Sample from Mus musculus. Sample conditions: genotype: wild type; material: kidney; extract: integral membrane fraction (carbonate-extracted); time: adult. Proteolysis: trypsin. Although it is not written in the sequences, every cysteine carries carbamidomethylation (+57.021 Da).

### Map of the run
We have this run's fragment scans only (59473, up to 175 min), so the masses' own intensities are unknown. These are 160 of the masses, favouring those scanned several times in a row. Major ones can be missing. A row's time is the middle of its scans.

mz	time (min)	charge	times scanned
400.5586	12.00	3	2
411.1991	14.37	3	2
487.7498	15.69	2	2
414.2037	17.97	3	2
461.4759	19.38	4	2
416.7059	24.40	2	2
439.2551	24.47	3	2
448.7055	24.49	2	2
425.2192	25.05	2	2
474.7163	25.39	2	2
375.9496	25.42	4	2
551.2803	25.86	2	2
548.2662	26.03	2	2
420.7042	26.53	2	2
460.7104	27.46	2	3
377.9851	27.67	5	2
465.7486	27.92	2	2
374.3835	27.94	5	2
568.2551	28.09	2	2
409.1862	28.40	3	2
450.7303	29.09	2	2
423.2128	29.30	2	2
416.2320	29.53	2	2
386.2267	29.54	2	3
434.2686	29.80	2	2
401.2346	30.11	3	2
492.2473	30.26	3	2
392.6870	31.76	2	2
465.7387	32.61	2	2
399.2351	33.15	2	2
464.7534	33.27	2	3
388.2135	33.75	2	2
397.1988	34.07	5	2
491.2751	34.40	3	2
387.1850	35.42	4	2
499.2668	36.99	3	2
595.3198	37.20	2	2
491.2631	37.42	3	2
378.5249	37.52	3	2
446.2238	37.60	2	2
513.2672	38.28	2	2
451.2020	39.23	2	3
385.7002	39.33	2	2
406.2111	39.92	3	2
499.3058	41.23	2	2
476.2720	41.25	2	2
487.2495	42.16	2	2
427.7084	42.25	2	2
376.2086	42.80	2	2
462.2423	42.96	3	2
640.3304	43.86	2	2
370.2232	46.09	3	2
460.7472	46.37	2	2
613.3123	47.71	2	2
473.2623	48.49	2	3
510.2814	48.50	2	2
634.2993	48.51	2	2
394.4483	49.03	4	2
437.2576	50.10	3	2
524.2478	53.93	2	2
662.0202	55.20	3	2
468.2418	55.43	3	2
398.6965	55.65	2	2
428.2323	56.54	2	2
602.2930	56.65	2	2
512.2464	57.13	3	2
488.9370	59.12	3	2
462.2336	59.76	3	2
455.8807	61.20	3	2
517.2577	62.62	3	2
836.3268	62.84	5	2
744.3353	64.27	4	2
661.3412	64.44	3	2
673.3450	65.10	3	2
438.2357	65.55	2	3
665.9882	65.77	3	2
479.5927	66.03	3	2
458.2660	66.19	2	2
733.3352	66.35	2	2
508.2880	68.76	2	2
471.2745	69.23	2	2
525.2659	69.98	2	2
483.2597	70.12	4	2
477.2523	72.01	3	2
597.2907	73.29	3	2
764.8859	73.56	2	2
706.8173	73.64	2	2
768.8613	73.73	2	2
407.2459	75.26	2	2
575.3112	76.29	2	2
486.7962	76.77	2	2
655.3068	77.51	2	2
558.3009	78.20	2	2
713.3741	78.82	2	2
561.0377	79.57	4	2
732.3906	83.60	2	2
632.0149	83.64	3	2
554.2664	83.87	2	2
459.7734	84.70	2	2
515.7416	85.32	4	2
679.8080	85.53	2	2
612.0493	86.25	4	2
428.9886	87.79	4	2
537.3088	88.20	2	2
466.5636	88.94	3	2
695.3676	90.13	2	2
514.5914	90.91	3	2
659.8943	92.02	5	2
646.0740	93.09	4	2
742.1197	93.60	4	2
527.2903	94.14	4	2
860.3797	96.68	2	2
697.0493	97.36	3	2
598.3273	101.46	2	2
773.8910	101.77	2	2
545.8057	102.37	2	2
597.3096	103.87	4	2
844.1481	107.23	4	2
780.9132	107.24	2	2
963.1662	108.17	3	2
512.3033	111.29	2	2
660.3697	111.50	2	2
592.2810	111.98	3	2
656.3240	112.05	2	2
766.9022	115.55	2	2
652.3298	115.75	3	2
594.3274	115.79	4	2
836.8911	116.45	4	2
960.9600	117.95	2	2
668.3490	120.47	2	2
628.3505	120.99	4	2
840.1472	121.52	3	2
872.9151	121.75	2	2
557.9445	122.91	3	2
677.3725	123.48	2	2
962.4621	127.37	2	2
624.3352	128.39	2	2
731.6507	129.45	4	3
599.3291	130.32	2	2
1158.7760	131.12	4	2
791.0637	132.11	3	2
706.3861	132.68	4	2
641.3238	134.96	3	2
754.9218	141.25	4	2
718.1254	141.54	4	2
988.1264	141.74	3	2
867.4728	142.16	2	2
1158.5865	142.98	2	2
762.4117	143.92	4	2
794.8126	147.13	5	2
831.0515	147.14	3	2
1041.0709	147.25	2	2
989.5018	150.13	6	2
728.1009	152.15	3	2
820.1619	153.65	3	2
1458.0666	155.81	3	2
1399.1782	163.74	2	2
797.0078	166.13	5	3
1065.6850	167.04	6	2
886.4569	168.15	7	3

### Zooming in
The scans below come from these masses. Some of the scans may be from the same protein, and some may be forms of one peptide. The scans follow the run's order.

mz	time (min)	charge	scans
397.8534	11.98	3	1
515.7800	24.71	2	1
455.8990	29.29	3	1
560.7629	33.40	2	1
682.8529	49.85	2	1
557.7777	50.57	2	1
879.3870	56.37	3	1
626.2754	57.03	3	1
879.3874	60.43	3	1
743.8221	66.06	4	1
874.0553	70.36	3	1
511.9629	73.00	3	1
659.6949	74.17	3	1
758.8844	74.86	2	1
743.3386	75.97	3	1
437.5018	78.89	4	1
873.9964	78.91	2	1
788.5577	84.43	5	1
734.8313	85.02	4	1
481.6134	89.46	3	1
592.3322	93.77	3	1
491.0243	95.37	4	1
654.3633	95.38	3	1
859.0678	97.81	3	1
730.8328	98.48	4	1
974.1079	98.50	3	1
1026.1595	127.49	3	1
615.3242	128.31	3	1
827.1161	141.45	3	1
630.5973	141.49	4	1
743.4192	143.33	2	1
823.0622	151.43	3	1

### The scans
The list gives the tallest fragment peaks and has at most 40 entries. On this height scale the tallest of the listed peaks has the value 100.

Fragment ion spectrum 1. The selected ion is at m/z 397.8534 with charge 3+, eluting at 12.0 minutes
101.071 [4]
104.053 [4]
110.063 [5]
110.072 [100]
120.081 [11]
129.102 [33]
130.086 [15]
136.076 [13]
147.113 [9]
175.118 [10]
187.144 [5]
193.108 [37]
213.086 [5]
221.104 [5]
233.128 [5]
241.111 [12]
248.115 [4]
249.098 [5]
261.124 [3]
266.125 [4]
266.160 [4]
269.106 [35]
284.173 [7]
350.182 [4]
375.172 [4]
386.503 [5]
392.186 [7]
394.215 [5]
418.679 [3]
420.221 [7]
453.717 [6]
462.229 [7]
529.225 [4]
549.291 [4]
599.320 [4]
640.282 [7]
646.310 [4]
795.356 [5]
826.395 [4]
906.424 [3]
Identified fragments:
147.113	y1 +K
284.173	y2 +H
549.291	y4 +HQ
826.395	y6 +YN
462.229	y7(2+) +P
269.106	b2 +HM
529.225	b4 +PY
129.102	y1-18
130.086	y1-17
266.160	y2-18
646.310	y5-17
906.424	y7-17
453.717	y7-17(2+)
241.111	a2
233.128	internal PY-28
261.124	internal PY
266.125	internal HQ
640.282	internal PYNHQ
101.071	imm. Q
104.053	imm. M
110.072	imm. H
136.076	imm. Y
Potential peptides:
1. HMPYNHQHK (prob. 99%)

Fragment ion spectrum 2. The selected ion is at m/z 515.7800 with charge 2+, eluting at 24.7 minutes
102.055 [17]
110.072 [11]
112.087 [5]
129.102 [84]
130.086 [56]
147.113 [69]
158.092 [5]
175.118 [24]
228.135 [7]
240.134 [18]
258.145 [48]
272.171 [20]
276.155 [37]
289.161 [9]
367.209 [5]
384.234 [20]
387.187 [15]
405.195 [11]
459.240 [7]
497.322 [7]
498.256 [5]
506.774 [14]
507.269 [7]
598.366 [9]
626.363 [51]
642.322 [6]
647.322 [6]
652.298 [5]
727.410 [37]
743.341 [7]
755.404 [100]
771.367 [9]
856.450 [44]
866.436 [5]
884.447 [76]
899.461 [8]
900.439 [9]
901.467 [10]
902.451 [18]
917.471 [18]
Identified fragments:
147.113	y1 +K
276.155	y2 +E
405.195	y3 +E
647.322	y5 +IE
917.471	y7 +NR
459.240	y7(2+)
228.135	b2 +IN
384.234	b3 +R
497.322	b4 +I
626.363	b5 +E
755.404	b6 +E
884.447	b7 +E
129.102	y1-18
130.086	y1-17
258.145	y2-18
387.187	y3-18
899.461	y7-18
900.439	y7-17
367.209	b3-17
866.436	b7-18
598.366	a5
727.410	a6
856.450	a7
506.774	precursor-18(2+)
507.269	precursor-17(2+)
102.055	imm. E
112.087	imm. R-17
Potential peptides:
1. INRIEEEK (prob. 99%)

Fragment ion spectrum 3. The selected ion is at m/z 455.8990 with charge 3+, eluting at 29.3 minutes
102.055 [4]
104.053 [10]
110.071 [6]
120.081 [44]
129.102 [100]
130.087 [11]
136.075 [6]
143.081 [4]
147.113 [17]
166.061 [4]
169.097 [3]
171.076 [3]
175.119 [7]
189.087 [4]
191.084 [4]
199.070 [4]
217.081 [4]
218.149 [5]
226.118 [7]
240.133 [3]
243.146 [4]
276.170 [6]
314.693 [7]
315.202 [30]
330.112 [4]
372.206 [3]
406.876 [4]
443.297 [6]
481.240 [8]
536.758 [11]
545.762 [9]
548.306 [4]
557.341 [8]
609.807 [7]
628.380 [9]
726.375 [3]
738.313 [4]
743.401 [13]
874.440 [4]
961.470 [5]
Identified fragments:
147.113	y1 +K
218.149	y2 +A
315.202	y3 +P
443.297	y4 +K
557.341	y5 +N
628.380	y6 +A
314.693	y6(2+)
743.401	y7 +D
372.206	y7(2+)
874.440	y8 +M
961.470	y9 +S
481.240	y9(2+)
545.762	y10(2+) +E
609.807	y11(2+) +K
406.876	y11(3+)
276.170	b2 +FK
738.313	b6
129.102	y1-18
130.087	y1-17
726.375	y7-17
536.758	y10-18(2+)
169.097	internal PA
189.087	internal ES-28
199.070	internal ES-18
217.081	internal ES
243.146	internal NK
102.055	imm. E
104.053	imm. M
120.081	imm. F
Potential peptides:
1. FKESMDANKPAK (prob. 99%)

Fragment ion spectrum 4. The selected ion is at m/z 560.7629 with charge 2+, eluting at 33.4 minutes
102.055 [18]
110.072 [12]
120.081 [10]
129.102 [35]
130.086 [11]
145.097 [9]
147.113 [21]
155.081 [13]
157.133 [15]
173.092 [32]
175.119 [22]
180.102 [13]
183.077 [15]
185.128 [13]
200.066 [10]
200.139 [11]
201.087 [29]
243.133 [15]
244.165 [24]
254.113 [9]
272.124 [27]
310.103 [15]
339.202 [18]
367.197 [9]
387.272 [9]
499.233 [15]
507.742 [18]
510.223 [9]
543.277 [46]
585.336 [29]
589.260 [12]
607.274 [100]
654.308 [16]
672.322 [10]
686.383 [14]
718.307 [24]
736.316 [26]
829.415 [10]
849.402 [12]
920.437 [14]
Identified fragments:
147.113	y1 +K
510.223	y4 +SM[Oxidation]E
607.274	y5 +P
736.316	y6 +E
849.402	y7 +L
920.437	y8 +A
201.087	b2 +EA
272.124	b3 +A
129.102	y1-18
130.086	y1-17
543.277	y5-64
589.260	y5-18
672.322	y6-64
718.307	y6-18
183.077	b2-18
254.113	b3-18
367.197	b4-18
102.055	a1
173.092	a2
157.133	internal AL-28
185.128	internal AL
243.133	internal LE
Potential peptides:
1. EAALEPSM[Oxidation]EK (prob. 99%)

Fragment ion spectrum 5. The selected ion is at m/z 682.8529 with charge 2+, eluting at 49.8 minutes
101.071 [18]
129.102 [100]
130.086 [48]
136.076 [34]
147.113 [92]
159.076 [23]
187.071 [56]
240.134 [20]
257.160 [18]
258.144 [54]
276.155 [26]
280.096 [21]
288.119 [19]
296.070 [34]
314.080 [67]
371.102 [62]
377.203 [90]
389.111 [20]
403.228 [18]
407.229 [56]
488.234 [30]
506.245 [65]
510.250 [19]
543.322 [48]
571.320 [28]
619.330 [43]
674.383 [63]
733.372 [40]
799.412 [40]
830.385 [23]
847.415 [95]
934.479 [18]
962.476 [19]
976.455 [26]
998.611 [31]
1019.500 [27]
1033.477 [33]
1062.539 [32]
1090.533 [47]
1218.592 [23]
Identified fragments:
147.113	y1 +K
403.228	y4 +GAQ
571.320	b5
799.412	b7 +PM
962.476	b8 +Y
1019.500	b9 +G
510.250	b9(2+)
1090.533	b10 +A
1218.592	b11 +Q
129.102	y1-18
130.086	y1-17
257.160	y2-18
258.144	y2-17
543.322	a5
934.479	a8
1062.539	a10
101.071	imm. Q
136.076	imm. Y
Potential peptides:
1. RAEITPMYGAQK (prob. 99%)

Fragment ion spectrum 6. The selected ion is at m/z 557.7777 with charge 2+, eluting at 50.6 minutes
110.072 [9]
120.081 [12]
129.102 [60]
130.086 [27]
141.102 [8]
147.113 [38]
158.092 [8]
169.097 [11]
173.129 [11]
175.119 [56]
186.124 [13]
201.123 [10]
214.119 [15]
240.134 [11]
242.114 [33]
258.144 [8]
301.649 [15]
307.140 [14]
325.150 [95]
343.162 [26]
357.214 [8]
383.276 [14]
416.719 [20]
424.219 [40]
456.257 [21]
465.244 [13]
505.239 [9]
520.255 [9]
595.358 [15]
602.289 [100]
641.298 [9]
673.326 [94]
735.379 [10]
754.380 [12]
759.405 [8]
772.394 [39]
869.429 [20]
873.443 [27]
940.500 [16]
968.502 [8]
Identified fragments:
175.119	y1 +R
505.239	y5
602.289	y6 +P
301.649	y6(2+)
673.326	y7 +A
772.394	y8 +V
873.443	y9 +T
242.114	b2 +[Formyl]-NV
343.162	b3 +T
754.380	b8
158.092	y1-17
325.150	b3-18
424.219	b4-18
214.119	a2
141.102	internal AP-28
169.097	internal AP
173.129	internal VT-28
201.123	internal VT
Potential peptides:
1. [Formyl]-NVTVAPGSADR (prob. 90%)

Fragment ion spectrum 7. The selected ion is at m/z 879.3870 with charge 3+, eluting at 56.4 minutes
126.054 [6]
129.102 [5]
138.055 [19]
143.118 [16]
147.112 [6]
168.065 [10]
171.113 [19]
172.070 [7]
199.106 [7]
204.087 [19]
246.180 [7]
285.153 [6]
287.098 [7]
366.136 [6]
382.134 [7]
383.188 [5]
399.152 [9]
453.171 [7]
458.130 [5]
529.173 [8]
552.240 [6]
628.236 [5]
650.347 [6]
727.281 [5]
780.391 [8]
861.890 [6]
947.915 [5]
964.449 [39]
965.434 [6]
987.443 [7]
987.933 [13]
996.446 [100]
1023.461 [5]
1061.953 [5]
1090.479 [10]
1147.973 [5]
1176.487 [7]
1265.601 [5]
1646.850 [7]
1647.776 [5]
Identified fragments:
147.112	y1 +K
246.180	y2 +V
650.347	y6
383.188	y7(2+) +D
1023.461	y9 +EE
1265.601	y11 +NK
861.890	y15(2+)
947.915	y17(2+) +GD
996.446	y18(2+) +P
1061.953	y19(2+) +M
1090.479	y20(2+) +G
1147.973	y21(2+) +D
1176.487	y22(2+) +G
171.113	b2 +VA
285.153	b3 +N
129.102	y1-18
987.443	y18-18(2+)
987.933	y18-17(2+)
628.236	b7-17
143.118	a2
172.070	internal NG
287.098	internal NGD
399.152	internal PGDE
Potential peptides:
1. VANGDGMPGDEQAENKEEDM[Oxidation]TGVVK (prob. 99%)

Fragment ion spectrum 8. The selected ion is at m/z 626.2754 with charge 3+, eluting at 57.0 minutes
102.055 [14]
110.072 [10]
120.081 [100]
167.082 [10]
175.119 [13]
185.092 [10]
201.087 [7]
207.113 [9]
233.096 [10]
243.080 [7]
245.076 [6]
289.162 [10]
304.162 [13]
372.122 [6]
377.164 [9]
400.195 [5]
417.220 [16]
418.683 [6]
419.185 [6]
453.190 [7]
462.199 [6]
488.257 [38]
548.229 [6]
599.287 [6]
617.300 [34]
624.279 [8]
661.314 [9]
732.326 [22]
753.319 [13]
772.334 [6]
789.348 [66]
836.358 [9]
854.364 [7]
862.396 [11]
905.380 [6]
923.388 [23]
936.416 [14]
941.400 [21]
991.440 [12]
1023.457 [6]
Identified fragments:
175.119	y1 +R
289.162	y2 +N
417.220	y3 +Q
488.257	y4 +A
617.300	y5 +E
732.326	y6 +D
789.348	y7 +G
936.416	y8 +F
1023.457	y9 +S
624.279	b5
753.319	b6 +E
377.164	b6(2+)
854.364	b7 +T
941.400	b8 +S
400.195	y3-17
599.287	y5-18
836.358	b7-18
418.683	b7-18(2+)
923.388	b8-18
462.199	b8-18(2+)
201.087	internal EA
245.076	internal DE
102.055	imm. E
110.072	imm. H
120.081	imm. F
419.185	b7-18(2+)+i
Potential peptides:
1. PPHYEETSFGDEAQNR (prob. 99%)

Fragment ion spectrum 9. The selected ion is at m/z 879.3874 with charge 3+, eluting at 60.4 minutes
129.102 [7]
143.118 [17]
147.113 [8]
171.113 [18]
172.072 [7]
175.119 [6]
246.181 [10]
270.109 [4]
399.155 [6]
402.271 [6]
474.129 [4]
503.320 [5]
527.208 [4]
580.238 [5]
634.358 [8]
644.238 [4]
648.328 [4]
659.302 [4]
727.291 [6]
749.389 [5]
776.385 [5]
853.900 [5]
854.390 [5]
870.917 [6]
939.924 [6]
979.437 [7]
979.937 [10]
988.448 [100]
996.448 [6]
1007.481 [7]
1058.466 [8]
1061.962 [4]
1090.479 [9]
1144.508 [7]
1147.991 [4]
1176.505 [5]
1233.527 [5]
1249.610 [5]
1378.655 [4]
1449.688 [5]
The same precursor as scan 7, but 4 min later. A modification may sit on another residue here, which would move the fragments between the two sites. Recurring here: scan 7's b2, y1, y2, y19(2+), y20(2+), y21(2+) and y22(2+).
Identified fragments:
147.113	y1 +K
246.181	y2 +V
402.271	y4 +GV
503.320	y5 +T
634.358	y6 +M
749.389	y7 +D
1007.481	y9 +EE
1249.610	y11 +NK
1378.655	y12 +E
1449.688	y13 +A
853.900	y15(2+) +EQ
939.924	y17(2+) +GD
988.448	y18(2+) +P
1061.962	y19(2+) +M[Oxidation]
1090.479	y20(2+) +G
1147.991	y21(2+) +D
1176.505	y22(2+) +G
1233.527	y23(2+) +N
171.113	b2 +VA
129.102	y1-18
979.437	y18-18(2+)
979.937	y18-17(2+)
1144.508	y22-64(2+)
644.238	b7-17
143.118	a2
172.072	internal NG
270.109	internal PGD
399.155	internal PGDE
527.208	internal PGDEQ
Potential peptides:
1. VANGDGM[Oxidation]PGDEQAENKEEDMTGVVK (prob. 99%)

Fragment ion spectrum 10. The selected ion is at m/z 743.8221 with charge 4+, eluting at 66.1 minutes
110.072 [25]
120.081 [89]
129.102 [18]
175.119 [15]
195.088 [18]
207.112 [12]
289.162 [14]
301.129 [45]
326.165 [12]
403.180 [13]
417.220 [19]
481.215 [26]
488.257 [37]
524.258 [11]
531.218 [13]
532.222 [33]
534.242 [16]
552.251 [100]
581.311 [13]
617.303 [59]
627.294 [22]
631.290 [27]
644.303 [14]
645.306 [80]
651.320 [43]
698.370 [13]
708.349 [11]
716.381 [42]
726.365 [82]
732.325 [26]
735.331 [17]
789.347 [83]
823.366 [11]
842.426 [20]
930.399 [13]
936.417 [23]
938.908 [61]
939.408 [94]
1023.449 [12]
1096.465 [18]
Relative to scan 8, the neutral mass is about 1095.45 Da heavier. Shared peaks include scan 8's y2, y3, y4, y5, y6, y7, y8 and y9.
Identified fragments:
175.119	y1 +R
289.162	y2 +N
417.220	y3 +Q
488.257	y4 +A
617.303	y5 +E
732.325	y6 +D
789.347	y7 +G
936.417	y8 +F
1023.449	y9 +S
938.908	y16(2+)
195.088	b2 +GH
481.215	b6
552.251	b7 +A
651.320	b8 +V
326.165	b8(2+)
708.349	b9 +G
823.366	b10 +D
1096.465	b13 +SAD
930.399	y16-17(2+)
534.242	b7-18
403.180	b10-18(2+)
524.258	a7
301.129	internal HY
110.072	imm. H
120.081	imm. F
939.408	y16(2+)+i
Potential peptides:
1. GHGSAAAVGDSADPPHYEETSFGDEAQNR (prob. 99%)

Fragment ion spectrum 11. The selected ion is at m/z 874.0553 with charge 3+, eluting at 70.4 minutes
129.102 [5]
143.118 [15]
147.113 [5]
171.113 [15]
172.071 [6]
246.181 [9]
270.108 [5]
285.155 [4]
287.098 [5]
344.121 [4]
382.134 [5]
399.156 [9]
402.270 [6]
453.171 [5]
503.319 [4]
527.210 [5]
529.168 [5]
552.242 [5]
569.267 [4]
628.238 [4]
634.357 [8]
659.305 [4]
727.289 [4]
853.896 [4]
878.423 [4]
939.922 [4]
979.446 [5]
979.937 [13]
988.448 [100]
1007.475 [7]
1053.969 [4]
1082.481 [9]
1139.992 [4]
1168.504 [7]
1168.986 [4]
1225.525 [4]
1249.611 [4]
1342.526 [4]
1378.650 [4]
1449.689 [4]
Against scan 7, this peptide measures about 16.00 Da lighter. The peaks in common include scan 7's b2, b3, y1 and y2. Moved by the same mass, divided by the ion's charge: that scan's y6 to 634.357, y9 to 1007.475, y11 to 1249.611, y15(2+) to 853.896, y17(2+) to 939.922.
Identified fragments:
147.113	y1 +K
246.181	y2 +V
402.270	y4 +GV
503.319	y5 +T
634.357	y6 +M
878.423	y8 +ED
1007.475	y9 +E
1249.611	y11 +NK
1378.650	y12 +E
1449.689	y13 +A
853.896	y15(2+) +EQ
939.922	y17(2+) +GD
988.448	y18(2+) +P
1053.969	y19(2+) +M
1082.481	y20(2+) +G
1139.992	y21(2+) +D
1168.504	y22(2+) +G
1225.525	y23(2+) +N
171.113	b2 +VA
285.155	b3 +N
129.102	y1-18
979.446	y18-18(2+)
979.937	y18-17(2+)
628.238	b7-17
143.118	a2
172.071	internal NG
270.108	internal PGD
287.098	internal NGD
344.121	internal NGDG
527.210	internal PGDEQ
Potential peptides:
1. VANGDGMPGDEQAENKEEDMTGVVK (prob. 99%)

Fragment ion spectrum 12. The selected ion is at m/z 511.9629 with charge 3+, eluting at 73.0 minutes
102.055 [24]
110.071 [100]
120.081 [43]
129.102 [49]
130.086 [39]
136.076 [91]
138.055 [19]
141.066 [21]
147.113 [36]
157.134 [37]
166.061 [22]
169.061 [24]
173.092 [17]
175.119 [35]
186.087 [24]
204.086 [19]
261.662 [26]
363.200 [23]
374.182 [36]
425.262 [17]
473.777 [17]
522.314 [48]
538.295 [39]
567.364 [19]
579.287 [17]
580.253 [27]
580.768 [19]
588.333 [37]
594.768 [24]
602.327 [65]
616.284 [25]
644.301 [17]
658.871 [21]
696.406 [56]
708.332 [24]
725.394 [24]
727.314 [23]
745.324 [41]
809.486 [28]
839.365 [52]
Identified fragments:
147.113	y1 +K
588.333	y5
725.394	y6 +H
363.200	y6(2+)
567.364	b5
696.406	b6 +E
809.486	b7 +I
473.777	b8(2+) +H
538.295	b9(2+) +E
602.327	b10(2+) +Q
658.871	b11(2+) +L
129.102	y1-18
130.086	y1-17
102.055	imm. E
110.071	imm. H
Potential peptides:
1. RPSLLEIHEQLAK (prob. 99%)

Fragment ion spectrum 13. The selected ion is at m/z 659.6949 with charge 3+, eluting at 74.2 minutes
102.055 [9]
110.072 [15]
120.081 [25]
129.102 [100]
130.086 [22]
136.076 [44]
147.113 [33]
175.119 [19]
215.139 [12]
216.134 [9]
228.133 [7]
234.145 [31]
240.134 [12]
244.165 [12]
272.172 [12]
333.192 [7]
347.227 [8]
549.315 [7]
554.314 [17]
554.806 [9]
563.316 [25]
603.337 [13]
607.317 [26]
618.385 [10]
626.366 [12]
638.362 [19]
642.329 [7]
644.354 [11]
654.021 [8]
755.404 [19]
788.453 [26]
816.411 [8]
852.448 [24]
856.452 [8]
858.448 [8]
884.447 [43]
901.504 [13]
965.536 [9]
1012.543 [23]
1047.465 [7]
Relative to scan 2, the neutral mass is about 946.52 Da heavier. Recurring here: that scan's b2, b5, b6, b7 and y1.
Identified fragments:
147.113	y1 +K
234.145	y2 +S
347.227	y3 +L
618.385	y6 +ASL
852.448	y8 +SM[Oxidation]
965.536	y9 +I
228.133	b2 +IN
626.366	b5 +RIE
755.404	b6 +E
884.447	b7 +E
1012.543	b8 +K
563.316	b9(2+) +I
129.102	y1-18
130.086	y1-17
216.134	y2-18
788.453	y8-64
554.314	b9-18(2+)
554.806	b9-17(2+)
856.452	a7
638.362	precursor-64(3+)
654.021	precursor-17(3+)
102.055	imm. E
Potential peptides:
1. INRIEEEKISM[Oxidation]ASLLSK (prob. 99%)

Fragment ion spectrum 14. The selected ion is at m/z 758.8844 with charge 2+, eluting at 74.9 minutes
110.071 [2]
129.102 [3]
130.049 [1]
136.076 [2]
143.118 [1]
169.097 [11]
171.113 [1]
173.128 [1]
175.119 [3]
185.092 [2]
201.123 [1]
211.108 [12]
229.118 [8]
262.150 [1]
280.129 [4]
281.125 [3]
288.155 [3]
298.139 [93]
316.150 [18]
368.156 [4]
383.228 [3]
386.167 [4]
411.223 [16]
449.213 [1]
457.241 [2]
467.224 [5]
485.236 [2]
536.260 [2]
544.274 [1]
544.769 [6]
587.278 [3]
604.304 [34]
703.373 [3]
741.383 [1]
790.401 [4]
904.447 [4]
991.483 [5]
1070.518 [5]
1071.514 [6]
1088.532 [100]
Identified fragments:
175.119	y1 +R
262.150	y2 +S
604.304	y6
703.373	y7 +V
790.401	y8 +S
904.447	y9 +N
991.483	y10 +S
1088.532	y11 +P
544.769	y11(2+)
130.049	b1 +[Acetyl]-S
229.118	b2 +V
316.150	b3 +S
587.278	y6-17
1070.518	y11-18
1071.514	y11-17
536.260	y11-17(2+)
211.108	b2-18
298.139	b3-18
411.223	b4-18
201.123	a2
288.155	a3
185.092	internal PS
386.167	internal PSNS
485.236	internal PSNSV
Potential peptides:
1. [Acetyl]-SVSIPSNSVPSSASR (prob. 99%)

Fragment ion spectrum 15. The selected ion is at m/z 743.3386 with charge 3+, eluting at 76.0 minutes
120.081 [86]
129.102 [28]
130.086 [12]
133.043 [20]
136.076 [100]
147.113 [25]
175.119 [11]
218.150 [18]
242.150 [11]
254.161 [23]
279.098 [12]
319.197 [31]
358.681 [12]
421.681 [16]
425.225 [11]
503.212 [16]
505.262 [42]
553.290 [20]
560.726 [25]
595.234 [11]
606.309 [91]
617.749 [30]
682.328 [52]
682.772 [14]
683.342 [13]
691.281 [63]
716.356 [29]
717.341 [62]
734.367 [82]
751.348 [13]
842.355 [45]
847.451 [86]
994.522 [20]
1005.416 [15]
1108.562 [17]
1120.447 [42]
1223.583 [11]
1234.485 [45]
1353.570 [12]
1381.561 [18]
Identified fragments:
147.113	y1 +K
218.150	y2 +A
319.197	y3 +T
505.262	y5 +GE
606.309	y6 +T
734.367	y7 +Q
847.451	y8 +L
994.522	y9 +F
1108.562	y10 +N
1223.583	y11 +D
254.161	b2 +RP
425.225	b4 +GN
553.290	b5 +Q
682.328	b6 +E
842.355	b7 +C
421.681	b7(2+)
1005.416	b8 +Y
503.212	b8(2+)
1120.447	b9 +D
560.726	b9(2+)
1234.485	b10 +N
617.749	b10(2+)
1381.561	b11 +F
691.281	b11(2+)
129.102	y1-18
130.086	y1-17
716.356	y7-18
717.341	y7-17
358.681	y7-18(2+)
682.772	b11-17(2+)
1353.570	a11
242.150	internal LQ
279.098	internal YD
120.081	imm. F
133.043	imm. C(cam)
136.076	imm. Y
Potential peptides:
1. RPGNQECYDNFLQTGETAK (prob. 99%)

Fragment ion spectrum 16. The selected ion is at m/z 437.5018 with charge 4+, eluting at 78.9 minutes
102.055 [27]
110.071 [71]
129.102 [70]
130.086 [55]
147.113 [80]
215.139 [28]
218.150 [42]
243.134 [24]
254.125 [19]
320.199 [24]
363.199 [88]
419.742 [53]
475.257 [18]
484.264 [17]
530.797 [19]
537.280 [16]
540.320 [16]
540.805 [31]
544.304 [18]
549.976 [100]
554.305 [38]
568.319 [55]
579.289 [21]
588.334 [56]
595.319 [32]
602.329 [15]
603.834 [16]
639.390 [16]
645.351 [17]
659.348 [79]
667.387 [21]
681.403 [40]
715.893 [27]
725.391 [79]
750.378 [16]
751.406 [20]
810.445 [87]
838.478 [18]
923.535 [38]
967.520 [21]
Relative to scan 12, this peptide measures about 213.11 Da heavier. Shared peaks include that scan's y1, y5, y6 and y6(2+).
Identified fragments:
147.113	y1 +K
218.150	y2 +A
588.334	y5 +EQL
725.391	y6 +H
363.199	y6(2+)
838.478	y7 +I
419.742	y7(2+)
967.520	y8 +E
484.264	y8(2+)
540.805	y9(2+) +L
549.976	y14(3+)
554.305	b5
667.387	b6 +L
129.102	y1-18
130.086	y1-17
475.257	y8-18(2+)
537.280	b5-17
639.390	a6
215.139	internal LE-28
243.134	internal LE
102.055	imm. E
110.071	imm. H
Potential peptides:
1. VNRPSLLEIHEQLAK (prob. 99%)

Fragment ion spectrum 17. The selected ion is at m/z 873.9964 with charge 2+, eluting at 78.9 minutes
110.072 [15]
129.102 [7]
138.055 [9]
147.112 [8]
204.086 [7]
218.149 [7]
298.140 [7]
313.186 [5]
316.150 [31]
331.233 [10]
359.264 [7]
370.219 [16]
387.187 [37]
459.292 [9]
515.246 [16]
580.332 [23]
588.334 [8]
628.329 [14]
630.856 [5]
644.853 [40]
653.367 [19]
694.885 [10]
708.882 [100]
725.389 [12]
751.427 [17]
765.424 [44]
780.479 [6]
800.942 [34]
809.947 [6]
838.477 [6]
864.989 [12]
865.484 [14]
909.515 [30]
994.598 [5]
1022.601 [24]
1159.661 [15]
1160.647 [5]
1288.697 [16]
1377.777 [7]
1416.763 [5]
The same neutral mass as scan 16, in a different charge state and at about the same time. Shared peaks include scan 16's y1, y2, y5, y6 and y7.
Identified fragments:
147.112	y1 +K
218.149	y2 +A
331.233	y3 +L
459.292	y4 +Q
588.334	y5 +E
725.389	y6 +H
838.477	y7 +I
1377.777	y12
370.219	b3 +VNR
780.479	b7
909.515	b8 +E
1022.601	b9 +I
1159.661	b10 +H
580.332	b10(2+)
1288.697	b11 +E
644.853	b11(2+)
1416.763	b12 +Q
708.882	b12(2+)
765.424	b13(2+) +L
800.942	b14(2+) +A
129.102	y1-18
994.598	a9
864.989	precursor-18(2+)
865.484	precursor-17(2+)
313.186	internal QLA
110.072	imm. H
Potential peptides:
1. VNRPSLLEIHEQLAK (prob. 99%)

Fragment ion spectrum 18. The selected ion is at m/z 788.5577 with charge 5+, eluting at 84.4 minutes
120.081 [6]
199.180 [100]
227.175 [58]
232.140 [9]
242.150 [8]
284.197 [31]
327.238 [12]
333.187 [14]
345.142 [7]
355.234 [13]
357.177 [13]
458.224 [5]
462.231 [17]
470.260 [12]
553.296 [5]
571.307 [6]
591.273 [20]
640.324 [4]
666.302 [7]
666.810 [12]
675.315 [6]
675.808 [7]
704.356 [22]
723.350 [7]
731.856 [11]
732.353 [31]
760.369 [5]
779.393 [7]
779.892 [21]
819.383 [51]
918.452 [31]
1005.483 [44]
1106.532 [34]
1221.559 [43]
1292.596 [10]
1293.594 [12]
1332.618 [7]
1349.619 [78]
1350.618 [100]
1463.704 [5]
Identified fragments:
120.081	imm. F
Potential peptides:
1. FQVHVINEGHGSAAAVGDSADPPHYEETSFGDEAQNR (prob. 60%)
Probable co-eluting peptide: ILGADTSVDLEETGR, 2+, precursor 788.40. Ions: b2 227.175, y2 232.140, b3 284.197, y3 333.187, b4 355.234, y4 462.231, b5 470.260, b6 571.307, y5 591.273, y6 704.356, y7 819.383, y8 918.452, y9 1005.483, y10 1106.532, y11 1221.559, y12 1292.596, y13 1349.619

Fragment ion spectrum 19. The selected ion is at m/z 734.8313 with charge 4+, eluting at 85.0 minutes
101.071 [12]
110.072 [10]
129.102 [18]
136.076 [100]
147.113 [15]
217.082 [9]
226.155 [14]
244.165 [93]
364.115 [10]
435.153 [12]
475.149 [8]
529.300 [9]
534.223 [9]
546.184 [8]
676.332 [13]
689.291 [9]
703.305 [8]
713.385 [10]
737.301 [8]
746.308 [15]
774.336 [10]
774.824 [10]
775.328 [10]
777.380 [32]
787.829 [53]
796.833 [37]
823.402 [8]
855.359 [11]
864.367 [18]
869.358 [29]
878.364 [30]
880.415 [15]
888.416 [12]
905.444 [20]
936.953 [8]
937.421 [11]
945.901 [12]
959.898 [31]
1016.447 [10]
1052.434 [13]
Identified fragments:
147.113	y1 +K
244.165	y2 +P
529.300	y5 +DAV
676.332	y6 +M[Oxidation]
777.380	y7 +T
905.444	y8 +Q
217.082	b2 +TD
703.305	b6
774.336	b7 +A
1052.434	b9 +YD
689.291	b12(2+) +SHT
746.308	b13(2+) +N
796.833	b14(2+) +T
878.364	b15(2+) +Y
959.898	b16(2+) +Y
1016.447	b17(2+) +L
129.102	y1-18
226.155	y2-18
713.385	y7-64
888.416	y8-17
737.301	b13-18(2+)
787.829	b14-18(2+)
869.358	b15-18(2+)
364.115	internal TM[Oxidation]D
435.153	internal TM[Oxidation]DA
101.071	imm. Q
110.072	imm. H
136.076	imm. Y
Potential peptides:
1. TDTTFHAYDSHTNTYYLQTM[Oxidation]DAVPK (prob. 99%)

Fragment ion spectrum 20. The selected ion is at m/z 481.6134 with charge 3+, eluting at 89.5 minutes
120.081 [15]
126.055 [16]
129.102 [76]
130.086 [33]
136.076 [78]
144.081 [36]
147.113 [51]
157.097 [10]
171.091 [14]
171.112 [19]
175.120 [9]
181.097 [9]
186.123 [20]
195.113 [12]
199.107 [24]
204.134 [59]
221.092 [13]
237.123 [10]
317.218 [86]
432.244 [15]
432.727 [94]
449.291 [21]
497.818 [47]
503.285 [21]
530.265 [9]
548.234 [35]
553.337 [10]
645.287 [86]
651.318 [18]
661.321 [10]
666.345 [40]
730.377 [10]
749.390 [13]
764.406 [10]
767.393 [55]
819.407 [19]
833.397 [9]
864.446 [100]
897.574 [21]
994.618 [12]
Identified fragments:
147.113	y1 +K
897.574	y8
449.291	y8(2+)
497.818	y9(2+) +P
221.092	b2 +YG
129.102	y1-18
130.086	y1-17
553.337	y10-18(2+)
136.076	imm. Y
Potential peptides:
1. YGVEPPGLIKLEK (prob. 90%)

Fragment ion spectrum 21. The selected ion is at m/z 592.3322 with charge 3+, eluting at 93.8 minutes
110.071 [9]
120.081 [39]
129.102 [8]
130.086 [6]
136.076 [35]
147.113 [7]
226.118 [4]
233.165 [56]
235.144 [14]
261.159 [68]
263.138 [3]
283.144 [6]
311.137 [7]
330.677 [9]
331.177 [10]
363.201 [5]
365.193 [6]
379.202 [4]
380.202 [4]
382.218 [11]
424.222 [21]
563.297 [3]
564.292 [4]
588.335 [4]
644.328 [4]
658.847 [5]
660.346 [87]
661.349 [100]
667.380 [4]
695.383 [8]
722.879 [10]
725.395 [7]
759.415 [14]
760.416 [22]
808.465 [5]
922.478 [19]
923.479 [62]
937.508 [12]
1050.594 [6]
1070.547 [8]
Identified fragments:
147.113	y1 +K
588.335	y5
725.395	y6 +H
363.201	y6(2+)
695.383	b6
808.465	b7 +L
937.508	b8 +E
1050.594	b9 +I
658.847	b11(2+) +HE
722.879	b12(2+) +Q
129.102	y1-18
130.086	y1-17
380.202	b3-18
564.292	b5-18
110.071	imm. H
Potential peptides:
1. [Formyl]-VNRPSLLEIHEQLAK (prob. 30%)

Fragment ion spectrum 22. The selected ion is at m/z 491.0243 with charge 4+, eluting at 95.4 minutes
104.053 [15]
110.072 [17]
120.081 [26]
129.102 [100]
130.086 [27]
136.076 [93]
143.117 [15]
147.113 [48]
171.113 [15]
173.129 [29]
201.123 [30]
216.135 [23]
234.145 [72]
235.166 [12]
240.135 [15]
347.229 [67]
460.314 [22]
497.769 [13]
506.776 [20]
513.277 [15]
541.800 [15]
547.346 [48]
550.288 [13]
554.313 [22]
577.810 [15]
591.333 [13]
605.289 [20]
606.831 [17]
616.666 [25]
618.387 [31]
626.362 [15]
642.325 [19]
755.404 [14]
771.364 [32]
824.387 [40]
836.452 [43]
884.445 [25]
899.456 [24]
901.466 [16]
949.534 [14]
Against scan 13, this peptide measures about 15.99 Da lighter. The peaks in common include that scan's b5, b6, b7, y1, y2, y3 and y6. Moved by the same mass: that scan's y8 to 836.452, y9 to 949.534.
Identified fragments:
147.113	y1 +K
234.145	y2 +S
347.229	y3 +L
460.314	y4 +L
547.346	y5 +S
618.387	y6 +A
836.452	y8 +SM
949.534	y9 +I
616.666	y16(3+)
626.362	b5
755.404	b6 +E
884.445	b7 +E
506.776	b8(2+) +K
606.831	b10(2+) +IS
129.102	y1-18
130.086	y1-17
216.135	y2-18
497.769	b8-18(2+)
554.313	b9-18(2+)
173.129	internal IS-28
201.123	internal IS
513.277	internal NRIE
104.053	imm. M
Potential peptides:
1. INRIEEEKISMASLLSK (prob. 99%)

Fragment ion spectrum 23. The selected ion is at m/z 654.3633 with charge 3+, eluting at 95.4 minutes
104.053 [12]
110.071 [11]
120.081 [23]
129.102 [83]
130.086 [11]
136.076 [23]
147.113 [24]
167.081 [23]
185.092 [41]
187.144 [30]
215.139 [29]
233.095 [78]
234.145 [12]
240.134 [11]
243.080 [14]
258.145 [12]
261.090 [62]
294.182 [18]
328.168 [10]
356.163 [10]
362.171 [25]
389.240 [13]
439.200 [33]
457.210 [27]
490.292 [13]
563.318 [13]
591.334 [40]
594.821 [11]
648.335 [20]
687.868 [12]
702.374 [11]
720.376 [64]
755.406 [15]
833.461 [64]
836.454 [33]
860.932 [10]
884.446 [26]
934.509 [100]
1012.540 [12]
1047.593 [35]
Same neutral mass as scan 22, in a different charge state and at about the same time. The peaks in common include scan 22's b6, b7, y1, y2 and y8.
Identified fragments:
147.113	y1 +K
234.145	y2 +S
836.454	y8
755.406	b6
884.446	b7 +E
1012.540	b8 +K
563.318	b9(2+) +I
129.102	y1-18
130.086	y1-17
104.053	imm. M
Potential peptides:
1. INRIEEEKISMASLLSK (prob. 90%)

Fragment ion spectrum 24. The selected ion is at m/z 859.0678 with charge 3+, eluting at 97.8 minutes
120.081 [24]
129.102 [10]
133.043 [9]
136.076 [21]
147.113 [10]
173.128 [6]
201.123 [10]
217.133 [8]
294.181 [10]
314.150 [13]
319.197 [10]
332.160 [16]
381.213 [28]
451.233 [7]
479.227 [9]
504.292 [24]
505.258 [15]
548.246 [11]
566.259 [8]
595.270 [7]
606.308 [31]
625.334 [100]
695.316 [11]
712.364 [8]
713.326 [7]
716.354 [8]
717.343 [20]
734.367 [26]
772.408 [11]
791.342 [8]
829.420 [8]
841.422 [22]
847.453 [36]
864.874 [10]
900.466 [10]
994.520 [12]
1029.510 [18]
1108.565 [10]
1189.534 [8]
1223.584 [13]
Compared with scan 15, the neutral mass is about 347.19 Da heavier. Shared peaks include scan 15's y3, y5, y6, y7, y8, y9, y10 and y11. Moved by the same mass, divided by the ion's charge: scan 15's b4 to 772.408 (b7 here), b5 to 900.466 (b8 here), b6 to 1029.510 (b9 here), b7 to 1189.534 (b10 here), b7(2+) to 595.270 (b10(2+) here).
Identified fragments:
147.113	y1 +K
319.197	y3 +TA
505.258	y5 +GE
606.308	y6 +T
734.367	y7 +Q
847.453	y8 +L
994.520	y9 +F
1108.565	y10 +N
1223.584	y11 +D
201.123	b2 +IS
504.292	b4 +FR
772.408	b7 +PGN
900.466	b8 +Q
1029.510	b9 +E
1189.534	b10 +C
595.270	b10(2+)
791.342	b13(2+) +YDN
864.874	b14(2+) +F
129.102	y1-18
716.354	y7-18
717.343	y7-17
173.128	a2
120.081	imm. F
133.043	imm. C(cam)
136.076	imm. Y
Potential peptides:
1. ISFRPGNQECYDNFLQTGETAK (prob. 99%)

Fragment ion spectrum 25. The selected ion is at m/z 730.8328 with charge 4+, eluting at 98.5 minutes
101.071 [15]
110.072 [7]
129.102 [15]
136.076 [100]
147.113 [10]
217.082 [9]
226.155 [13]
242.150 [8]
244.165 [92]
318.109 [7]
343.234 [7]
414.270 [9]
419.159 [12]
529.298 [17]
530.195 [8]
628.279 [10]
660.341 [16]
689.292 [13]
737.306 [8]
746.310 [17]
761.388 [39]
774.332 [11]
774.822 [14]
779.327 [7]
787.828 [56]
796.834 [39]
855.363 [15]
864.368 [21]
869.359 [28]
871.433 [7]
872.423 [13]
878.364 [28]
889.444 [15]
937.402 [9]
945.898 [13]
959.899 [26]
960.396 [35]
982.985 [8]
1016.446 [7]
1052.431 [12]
Relative to scan 19, the neutral mass is about 15.99 Da lighter. The peaks in common include that scan's b13(2+), b14(2+), b15(2+), b16(2+), b17(2+), y1, y2 and y5. Moved by the same mass: that scan's y6 to 660.341, y7 to 761.388, y8 to 889.444.
Identified fragments:
147.113	y1 +K
244.165	y2 +P
343.234	y3 +V
414.270	y4 +A
529.298	y5 +D
660.341	y6 +M
761.388	y7 +T
889.444	y8 +Q
217.082	b2 +TD
937.402	b8
1052.431	b9 +D
689.292	b12(2+) +SHT
746.310	b13(2+) +N
796.834	b14(2+) +T
878.364	b15(2+) +Y
959.899	b16(2+) +Y
1016.446	b17(2+) +L
129.102	y1-18
226.155	y2-18
871.433	y8-18
872.423	y8-17
737.306	b13-18(2+)
787.828	b14-18(2+)
869.359	b15-18(2+)
242.150	internal LQ
318.109	internal MDA
419.159	internal TMDA
101.071	imm. Q
110.072	imm. H
136.076	imm. Y
960.396	b16(2+)+i
Potential peptides:
1. TDTTFHAYDSHTNTYYLQTMDAVPK (prob. 99%)

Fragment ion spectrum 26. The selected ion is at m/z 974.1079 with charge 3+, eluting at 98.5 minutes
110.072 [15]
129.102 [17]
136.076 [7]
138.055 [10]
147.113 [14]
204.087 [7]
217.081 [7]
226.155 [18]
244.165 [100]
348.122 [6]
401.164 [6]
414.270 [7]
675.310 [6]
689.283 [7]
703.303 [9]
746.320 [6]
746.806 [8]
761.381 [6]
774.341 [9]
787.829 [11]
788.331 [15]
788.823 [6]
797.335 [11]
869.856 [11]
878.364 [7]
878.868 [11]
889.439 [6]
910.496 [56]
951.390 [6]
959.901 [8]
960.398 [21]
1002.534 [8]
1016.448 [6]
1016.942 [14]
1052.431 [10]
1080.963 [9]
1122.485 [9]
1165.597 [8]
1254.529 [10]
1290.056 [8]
Same neutral mass as scan 25, in a different charge state and at about the same time. Shared peaks include that scan's b15(2+), b16(2+), b17(2+), y1, y2, y4, y7 and y8.
Identified fragments:
147.113	y1 +K
244.165	y2 +P
414.270	y4 +AV
761.381	y7 +TMD
889.439	y8 +Q
1002.534	y9 +L
1165.597	y10 +Y
217.081	b2 +TD
703.303	b6
774.341	b7 +A
1052.431	b9 +YD
689.283	b12(2+) +SHT
746.320	b13(2+) +N
878.364	b15(2+) +TY
959.901	b16(2+) +Y
1016.448	b17(2+) +L
129.102	y1-18
226.155	y2-18
401.164	b4-18
787.829	b14-18(2+)
788.331	b14-17(2+)
869.856	b15-17(2+)
951.390	b16-17(2+)
1122.485	b19-17(2+)
675.310	a6
348.122	internal TMD
110.072	imm. H
136.076	imm. Y
878.868	b15(2+)+i
1016.942	b17(2+)+i
Potential peptides:
1. TDTTFHAYDSHTNTYYLQTMDAVPK (prob. 99%)

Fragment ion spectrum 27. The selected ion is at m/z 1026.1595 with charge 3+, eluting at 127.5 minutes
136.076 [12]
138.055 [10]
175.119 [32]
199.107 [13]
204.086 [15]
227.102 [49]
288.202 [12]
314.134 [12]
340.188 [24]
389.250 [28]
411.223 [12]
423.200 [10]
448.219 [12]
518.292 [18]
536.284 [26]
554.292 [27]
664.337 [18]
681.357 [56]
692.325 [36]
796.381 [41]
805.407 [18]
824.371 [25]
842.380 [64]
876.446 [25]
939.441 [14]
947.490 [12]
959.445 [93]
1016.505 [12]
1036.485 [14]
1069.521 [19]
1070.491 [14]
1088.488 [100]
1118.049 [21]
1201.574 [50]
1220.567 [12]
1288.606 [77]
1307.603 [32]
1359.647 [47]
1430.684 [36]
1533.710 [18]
Identified fragments:
175.119	y1 +R
288.202	y2 +I
389.250	y3 +T
518.292	y4 +E
681.357	y5 +Y
796.381	y6 +D
959.445	y7 +Y
1088.488	y8 +E
1201.574	y9 +L
1288.606	y10 +S
1359.647	y11 +A
1430.684	y12 +A
1069.521	y19(2+)
1118.049	y20(2+) +P
554.292	b7
842.380	b9 +QC
939.441	b10 +P
1036.485	b11 +P
1220.567	b13 +PS
1307.603	b14 +S
1533.710	b16 +PE
1070.491	y8-18
423.200	b6-18
536.284	b7-18
664.337	b8-18
824.371	b9-18
199.107	internal PT
227.102	internal PE
314.134	internal SPE
340.188	internal PEI
411.223	internal PEIA
136.076	imm. Y
Potential peptides:
1. AGGGPTLQCPPPSSPEIAASLEYDYETIR (prob. 99%)

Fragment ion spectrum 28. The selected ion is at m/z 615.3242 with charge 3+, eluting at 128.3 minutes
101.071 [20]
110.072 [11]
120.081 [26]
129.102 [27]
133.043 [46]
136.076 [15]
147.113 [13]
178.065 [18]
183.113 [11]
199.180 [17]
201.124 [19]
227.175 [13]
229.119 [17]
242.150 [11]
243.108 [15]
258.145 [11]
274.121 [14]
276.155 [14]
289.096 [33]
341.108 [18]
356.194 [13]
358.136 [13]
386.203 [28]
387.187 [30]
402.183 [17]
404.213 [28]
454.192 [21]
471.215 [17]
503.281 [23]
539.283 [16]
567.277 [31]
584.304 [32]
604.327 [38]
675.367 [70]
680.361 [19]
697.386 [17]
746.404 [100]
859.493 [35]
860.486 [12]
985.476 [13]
Identified fragments:
147.113	y1 +K
276.155	y2 +E
404.213	y3 +Q
503.281	y4 +V
604.327	y5 +T
675.367	y6 +A
746.404	y7 +A
859.493	y8 +L
539.283	y15(3+)
229.119	b2 +LD
471.215	b5 +NGA
584.304	b6 +L
697.386	b7 +L
985.476	b9 +CQ
129.102	y1-18
258.145	y2-18
386.203	y3-18
387.187	y3-17
454.192	b5-17
567.277	b6-17
680.361	b7-17
201.124	a2
199.180	internal LL-28
227.175	internal LL
242.150	internal QL
243.108	internal NGA
274.121	internal LC
289.096	internal CQ
356.194	internal NGAL
358.136	internal DNGA
402.183	internal LCQ
101.071	imm. Q
133.043	imm. C(cam)
Potential peptides:
1. LDNGALLCQLAATVQEK (prob. 99%)

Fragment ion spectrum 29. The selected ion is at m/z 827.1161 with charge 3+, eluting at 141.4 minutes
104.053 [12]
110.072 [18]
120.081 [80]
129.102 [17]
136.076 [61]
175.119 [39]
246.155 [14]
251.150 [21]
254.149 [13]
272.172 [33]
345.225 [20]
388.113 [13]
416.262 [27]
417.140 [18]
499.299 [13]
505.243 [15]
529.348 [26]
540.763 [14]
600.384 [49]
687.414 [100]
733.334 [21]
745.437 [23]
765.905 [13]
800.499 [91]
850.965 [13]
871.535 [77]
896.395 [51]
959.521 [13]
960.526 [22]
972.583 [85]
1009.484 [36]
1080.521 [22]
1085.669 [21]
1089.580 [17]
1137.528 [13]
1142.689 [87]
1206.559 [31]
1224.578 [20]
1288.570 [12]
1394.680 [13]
Identified fragments:
175.119	y1 +R
246.155	y2 +A
345.225	y3 +V
416.262	y4 +A
529.348	y5 +L
600.384	y6 +A
687.414	y7 +S
800.499	y8 +L
871.535	y9 +A
972.583	y10 +T
1085.669	y11 +L
1142.689	y12 +G
251.150	b2 +IH
733.334	b6
896.395	b7 +Y
1009.484	b8 +L
505.243	b8(2+)
1080.521	b9 +A
540.763	b9(2+)
1137.528	b10 +G
1224.578	b11 +S
1394.680	b13 +IG
1206.559	b11-18
104.053	imm. M
110.072	imm. H
136.076	imm. Y
Potential peptides:
1. IHSTYMYLAGSIGLTALSALAVAR (prob. 99%)

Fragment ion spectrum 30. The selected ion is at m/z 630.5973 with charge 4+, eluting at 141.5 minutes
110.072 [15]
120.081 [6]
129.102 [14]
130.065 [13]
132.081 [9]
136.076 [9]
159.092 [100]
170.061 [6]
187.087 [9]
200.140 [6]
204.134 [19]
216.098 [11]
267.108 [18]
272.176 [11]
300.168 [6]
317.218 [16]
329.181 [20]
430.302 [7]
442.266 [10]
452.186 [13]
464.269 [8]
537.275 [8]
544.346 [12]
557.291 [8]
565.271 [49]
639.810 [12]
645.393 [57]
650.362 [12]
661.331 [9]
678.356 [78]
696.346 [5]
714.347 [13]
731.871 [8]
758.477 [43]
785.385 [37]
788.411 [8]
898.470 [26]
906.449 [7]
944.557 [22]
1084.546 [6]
Identified fragments:
204.134	y2 +GK
317.218	y3 +L
430.302	y4 +L
544.346	y5 +N
645.393	y6 +T
758.477	y7 +L
944.557	y8 +W
267.108	b2 +HE
452.186	b4 +AN
565.271	b5 +L
678.356	b6 +L
906.449	b8 +PM
639.810	b11(2+) +KED
696.346	b12(2+) +L
731.871	b13(2+) +A
788.411	b14(2+) +L
129.102	y1-18
464.269	y8-17(2+)
661.331	b6-17
537.275	a5
650.362	a6
216.098	internal TN
272.176	internal LW-28
300.168	internal LW
329.181	internal LTN
442.266	internal LTNL
714.347	internal PMKEDL
110.072	imm. H
159.092	imm. W
Potential peptides:
1. HEANLLPMKEDLALWLTNLLGK (prob. 99%)

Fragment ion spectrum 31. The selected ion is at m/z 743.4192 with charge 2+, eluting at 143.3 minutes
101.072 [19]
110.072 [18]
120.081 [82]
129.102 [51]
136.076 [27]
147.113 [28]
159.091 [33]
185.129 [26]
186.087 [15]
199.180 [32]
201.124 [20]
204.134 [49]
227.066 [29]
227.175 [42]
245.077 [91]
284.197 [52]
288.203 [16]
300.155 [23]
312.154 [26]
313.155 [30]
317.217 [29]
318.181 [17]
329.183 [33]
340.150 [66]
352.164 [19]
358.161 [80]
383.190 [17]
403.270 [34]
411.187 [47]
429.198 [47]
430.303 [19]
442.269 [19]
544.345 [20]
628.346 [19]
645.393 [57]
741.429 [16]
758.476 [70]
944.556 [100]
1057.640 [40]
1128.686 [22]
Against scan 30, the neutral mass is about 1033.54 Da lighter. Shared peaks include that scan's y2, y3, y4, y5, y6, y7 and y8.
Identified fragments:
147.113	y1 +K
204.134	y2 +G
317.217	y3 +L
430.303	y4 +L
544.345	y5 +N
645.393	y6 +T
758.476	y7 +L
944.556	y8 +W
1057.640	y9 +L
1128.686	y10 +A
245.077	b2 +ED
358.161	b3 +L
429.198	b4 +A
129.102	y1-18
227.066	b2-18
340.150	b3-18
411.187	b4-18
185.129	internal LA
199.180	internal LL-28
227.175	internal LL
284.197	internal LLG
300.155	internal DLA
329.183	internal LTN
442.269	internal LTNL
159.091	imm. W
Potential peptides:
1. EDLALWLTNLLGK (prob. 99%)

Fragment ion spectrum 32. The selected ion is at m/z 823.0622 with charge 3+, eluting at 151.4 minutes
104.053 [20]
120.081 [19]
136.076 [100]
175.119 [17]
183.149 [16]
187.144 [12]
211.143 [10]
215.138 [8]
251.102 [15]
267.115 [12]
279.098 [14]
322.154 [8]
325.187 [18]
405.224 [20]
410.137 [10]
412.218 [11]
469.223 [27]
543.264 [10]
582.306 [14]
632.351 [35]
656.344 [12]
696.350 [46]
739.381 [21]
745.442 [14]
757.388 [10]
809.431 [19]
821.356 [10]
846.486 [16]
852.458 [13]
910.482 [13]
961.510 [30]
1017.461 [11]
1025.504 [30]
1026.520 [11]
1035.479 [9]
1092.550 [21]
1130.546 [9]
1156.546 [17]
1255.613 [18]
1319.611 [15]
Identified fragments:
175.119	y1 +R
322.154	y2 +M[Oxidation]
469.223	y3 +F
582.306	y4 +I
696.350	y5 +N
809.431	y6 +L
405.224	y6(2+)
910.482	y7 +T
1025.504	y8 +D
1156.546	y9 +M
1319.611	y10 +Y
279.098	b2 +YD
821.356	b7
1035.479	b9 +LT
632.351	y5-64
846.486	y7-64
961.510	y8-64
1092.550	y9-64
1255.613	y10-64
1017.461	b9-18
1130.546	b10-18
251.102	a2
183.149	internal PI-28
187.144	internal LT-28
211.143	internal PI
215.138	internal LT
325.187	internal PIN
410.137	internal YMD
412.218	internal PINS
656.344	internal PINSML
104.053	imm. M
120.081	imm. F
136.076	imm. Y
Potential peptides:
1. YDPINSMLTIYMDTLNIFM[Oxidation]R (prob. 99%)

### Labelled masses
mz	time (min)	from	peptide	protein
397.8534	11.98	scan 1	HMPYNHQHK	Fads1
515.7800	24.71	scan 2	INRIEEEK	a variant or close relative of Slc12a1
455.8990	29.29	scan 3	FKESMDANKPAK	Gas2
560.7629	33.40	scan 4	EAALEPSM[Oxidation]EK	Ghitm
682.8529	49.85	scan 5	RAEITPMYGAQK	Ghitm
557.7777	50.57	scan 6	[Formyl]-NVTVAPGSADR	Slc12a1
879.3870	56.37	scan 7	VANGDGMPGDEQAENKEEDM[Oxidation]TGVVK	Slc12a1
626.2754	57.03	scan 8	PPHYEETSFGDEAQNR	Slc12a1
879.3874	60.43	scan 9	VANGDGM[Oxidation]PGDEQAENKEEDMTGVVK	Slc12a1
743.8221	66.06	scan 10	GHGSAAAVGDSADPPHYEETSFGDEAQNR	Slc12a1
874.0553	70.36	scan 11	VANGDGMPGDEQAENKEEDMTGVVK	Slc12a1
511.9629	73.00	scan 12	RPSLLEIHEQLAK	Slc12a1
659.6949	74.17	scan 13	INRIEEEKISM[Oxidation]ASLLSK	a variant or close relative of Slc12a1
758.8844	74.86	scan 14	[Acetyl]-SVSIPSNSVPSSASR	Slc12a1
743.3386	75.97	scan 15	RPGNQECYDNFLQTGETAK	Slc12a1
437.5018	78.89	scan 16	VNRPSLLEIHEQLAK	Slc12a1
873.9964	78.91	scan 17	VNRPSLLEIHEQLAK	Slc12a1
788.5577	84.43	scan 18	FQVHVINEGHGSAAAVGDSADPPHYEETSFGDEAQNR (uncertain)	Slc12a1, if the peptide is right
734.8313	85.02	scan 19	TDTTFHAYDSHTNTYYLQTM[Oxidation]DAVPK	a variant or close relative of Slc12a1
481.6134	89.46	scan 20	YGVEPPGLIKLEK	Gas2
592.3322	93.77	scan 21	[Formyl]-VNRPSLLEIHEQLAK (only a guess)	Slc12a1, if the peptide is right
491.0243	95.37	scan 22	INRIEEEKISMASLLSK	a variant or close relative of Slc12a1
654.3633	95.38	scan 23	INRIEEEKISMASLLSK	a variant or close relative of Slc12a1
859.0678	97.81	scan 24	ISFRPGNQECYDNFLQTGETAK	Slc12a1
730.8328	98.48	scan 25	TDTTFHAYDSHTNTYYLQTMDAVPK	a variant or close relative of Slc12a1
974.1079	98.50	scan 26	TDTTFHAYDSHTNTYYLQTMDAVPK	a variant or close relative of Slc12a1
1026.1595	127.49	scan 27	AGGGPTLQCPPPSSPEIAASLEYDYETIR	Mboat7
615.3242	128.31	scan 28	LDNGALLCQLAATVQEK	Gas2
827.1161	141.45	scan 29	IHSTYMYLAGSIGLTALSALAVAR	Ghitm
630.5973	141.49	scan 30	HEANLLPMKEDLALWLTNLLGK	Gas2
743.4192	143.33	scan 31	EDLALWLTNLLGK	Gas2
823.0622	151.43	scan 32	YDPINSMLTIYMDTLNIFM[Oxidation]R	Ghitm

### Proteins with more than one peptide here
- Scans 2, 6, 7, 8, 9, 10, 11, 12, 13, 14, 15, 16, 17, 19, 22, 23, 24, 25 and 26: 12 peptides of Solute carrier family 12 member 1 (Slc12a1, P55014) or of its close relatives. Scans 18 and 21 may belong here too.
- Scans 3, 20, 28, 30 and 31: 5 peptides of Growth arrest-specific protein 2 (Gas2, P11862). These scans cover residues 30-51, 62-90 and 160-172 of its 314 residues.
- Scans 4, 5, 29 and 32: 4 peptides of Growth hormone-inducible transmembrane protein (Ghitm, Q91VC9). These scans cover residues 65-74, 125-148 and 302-333 of its 346 residues.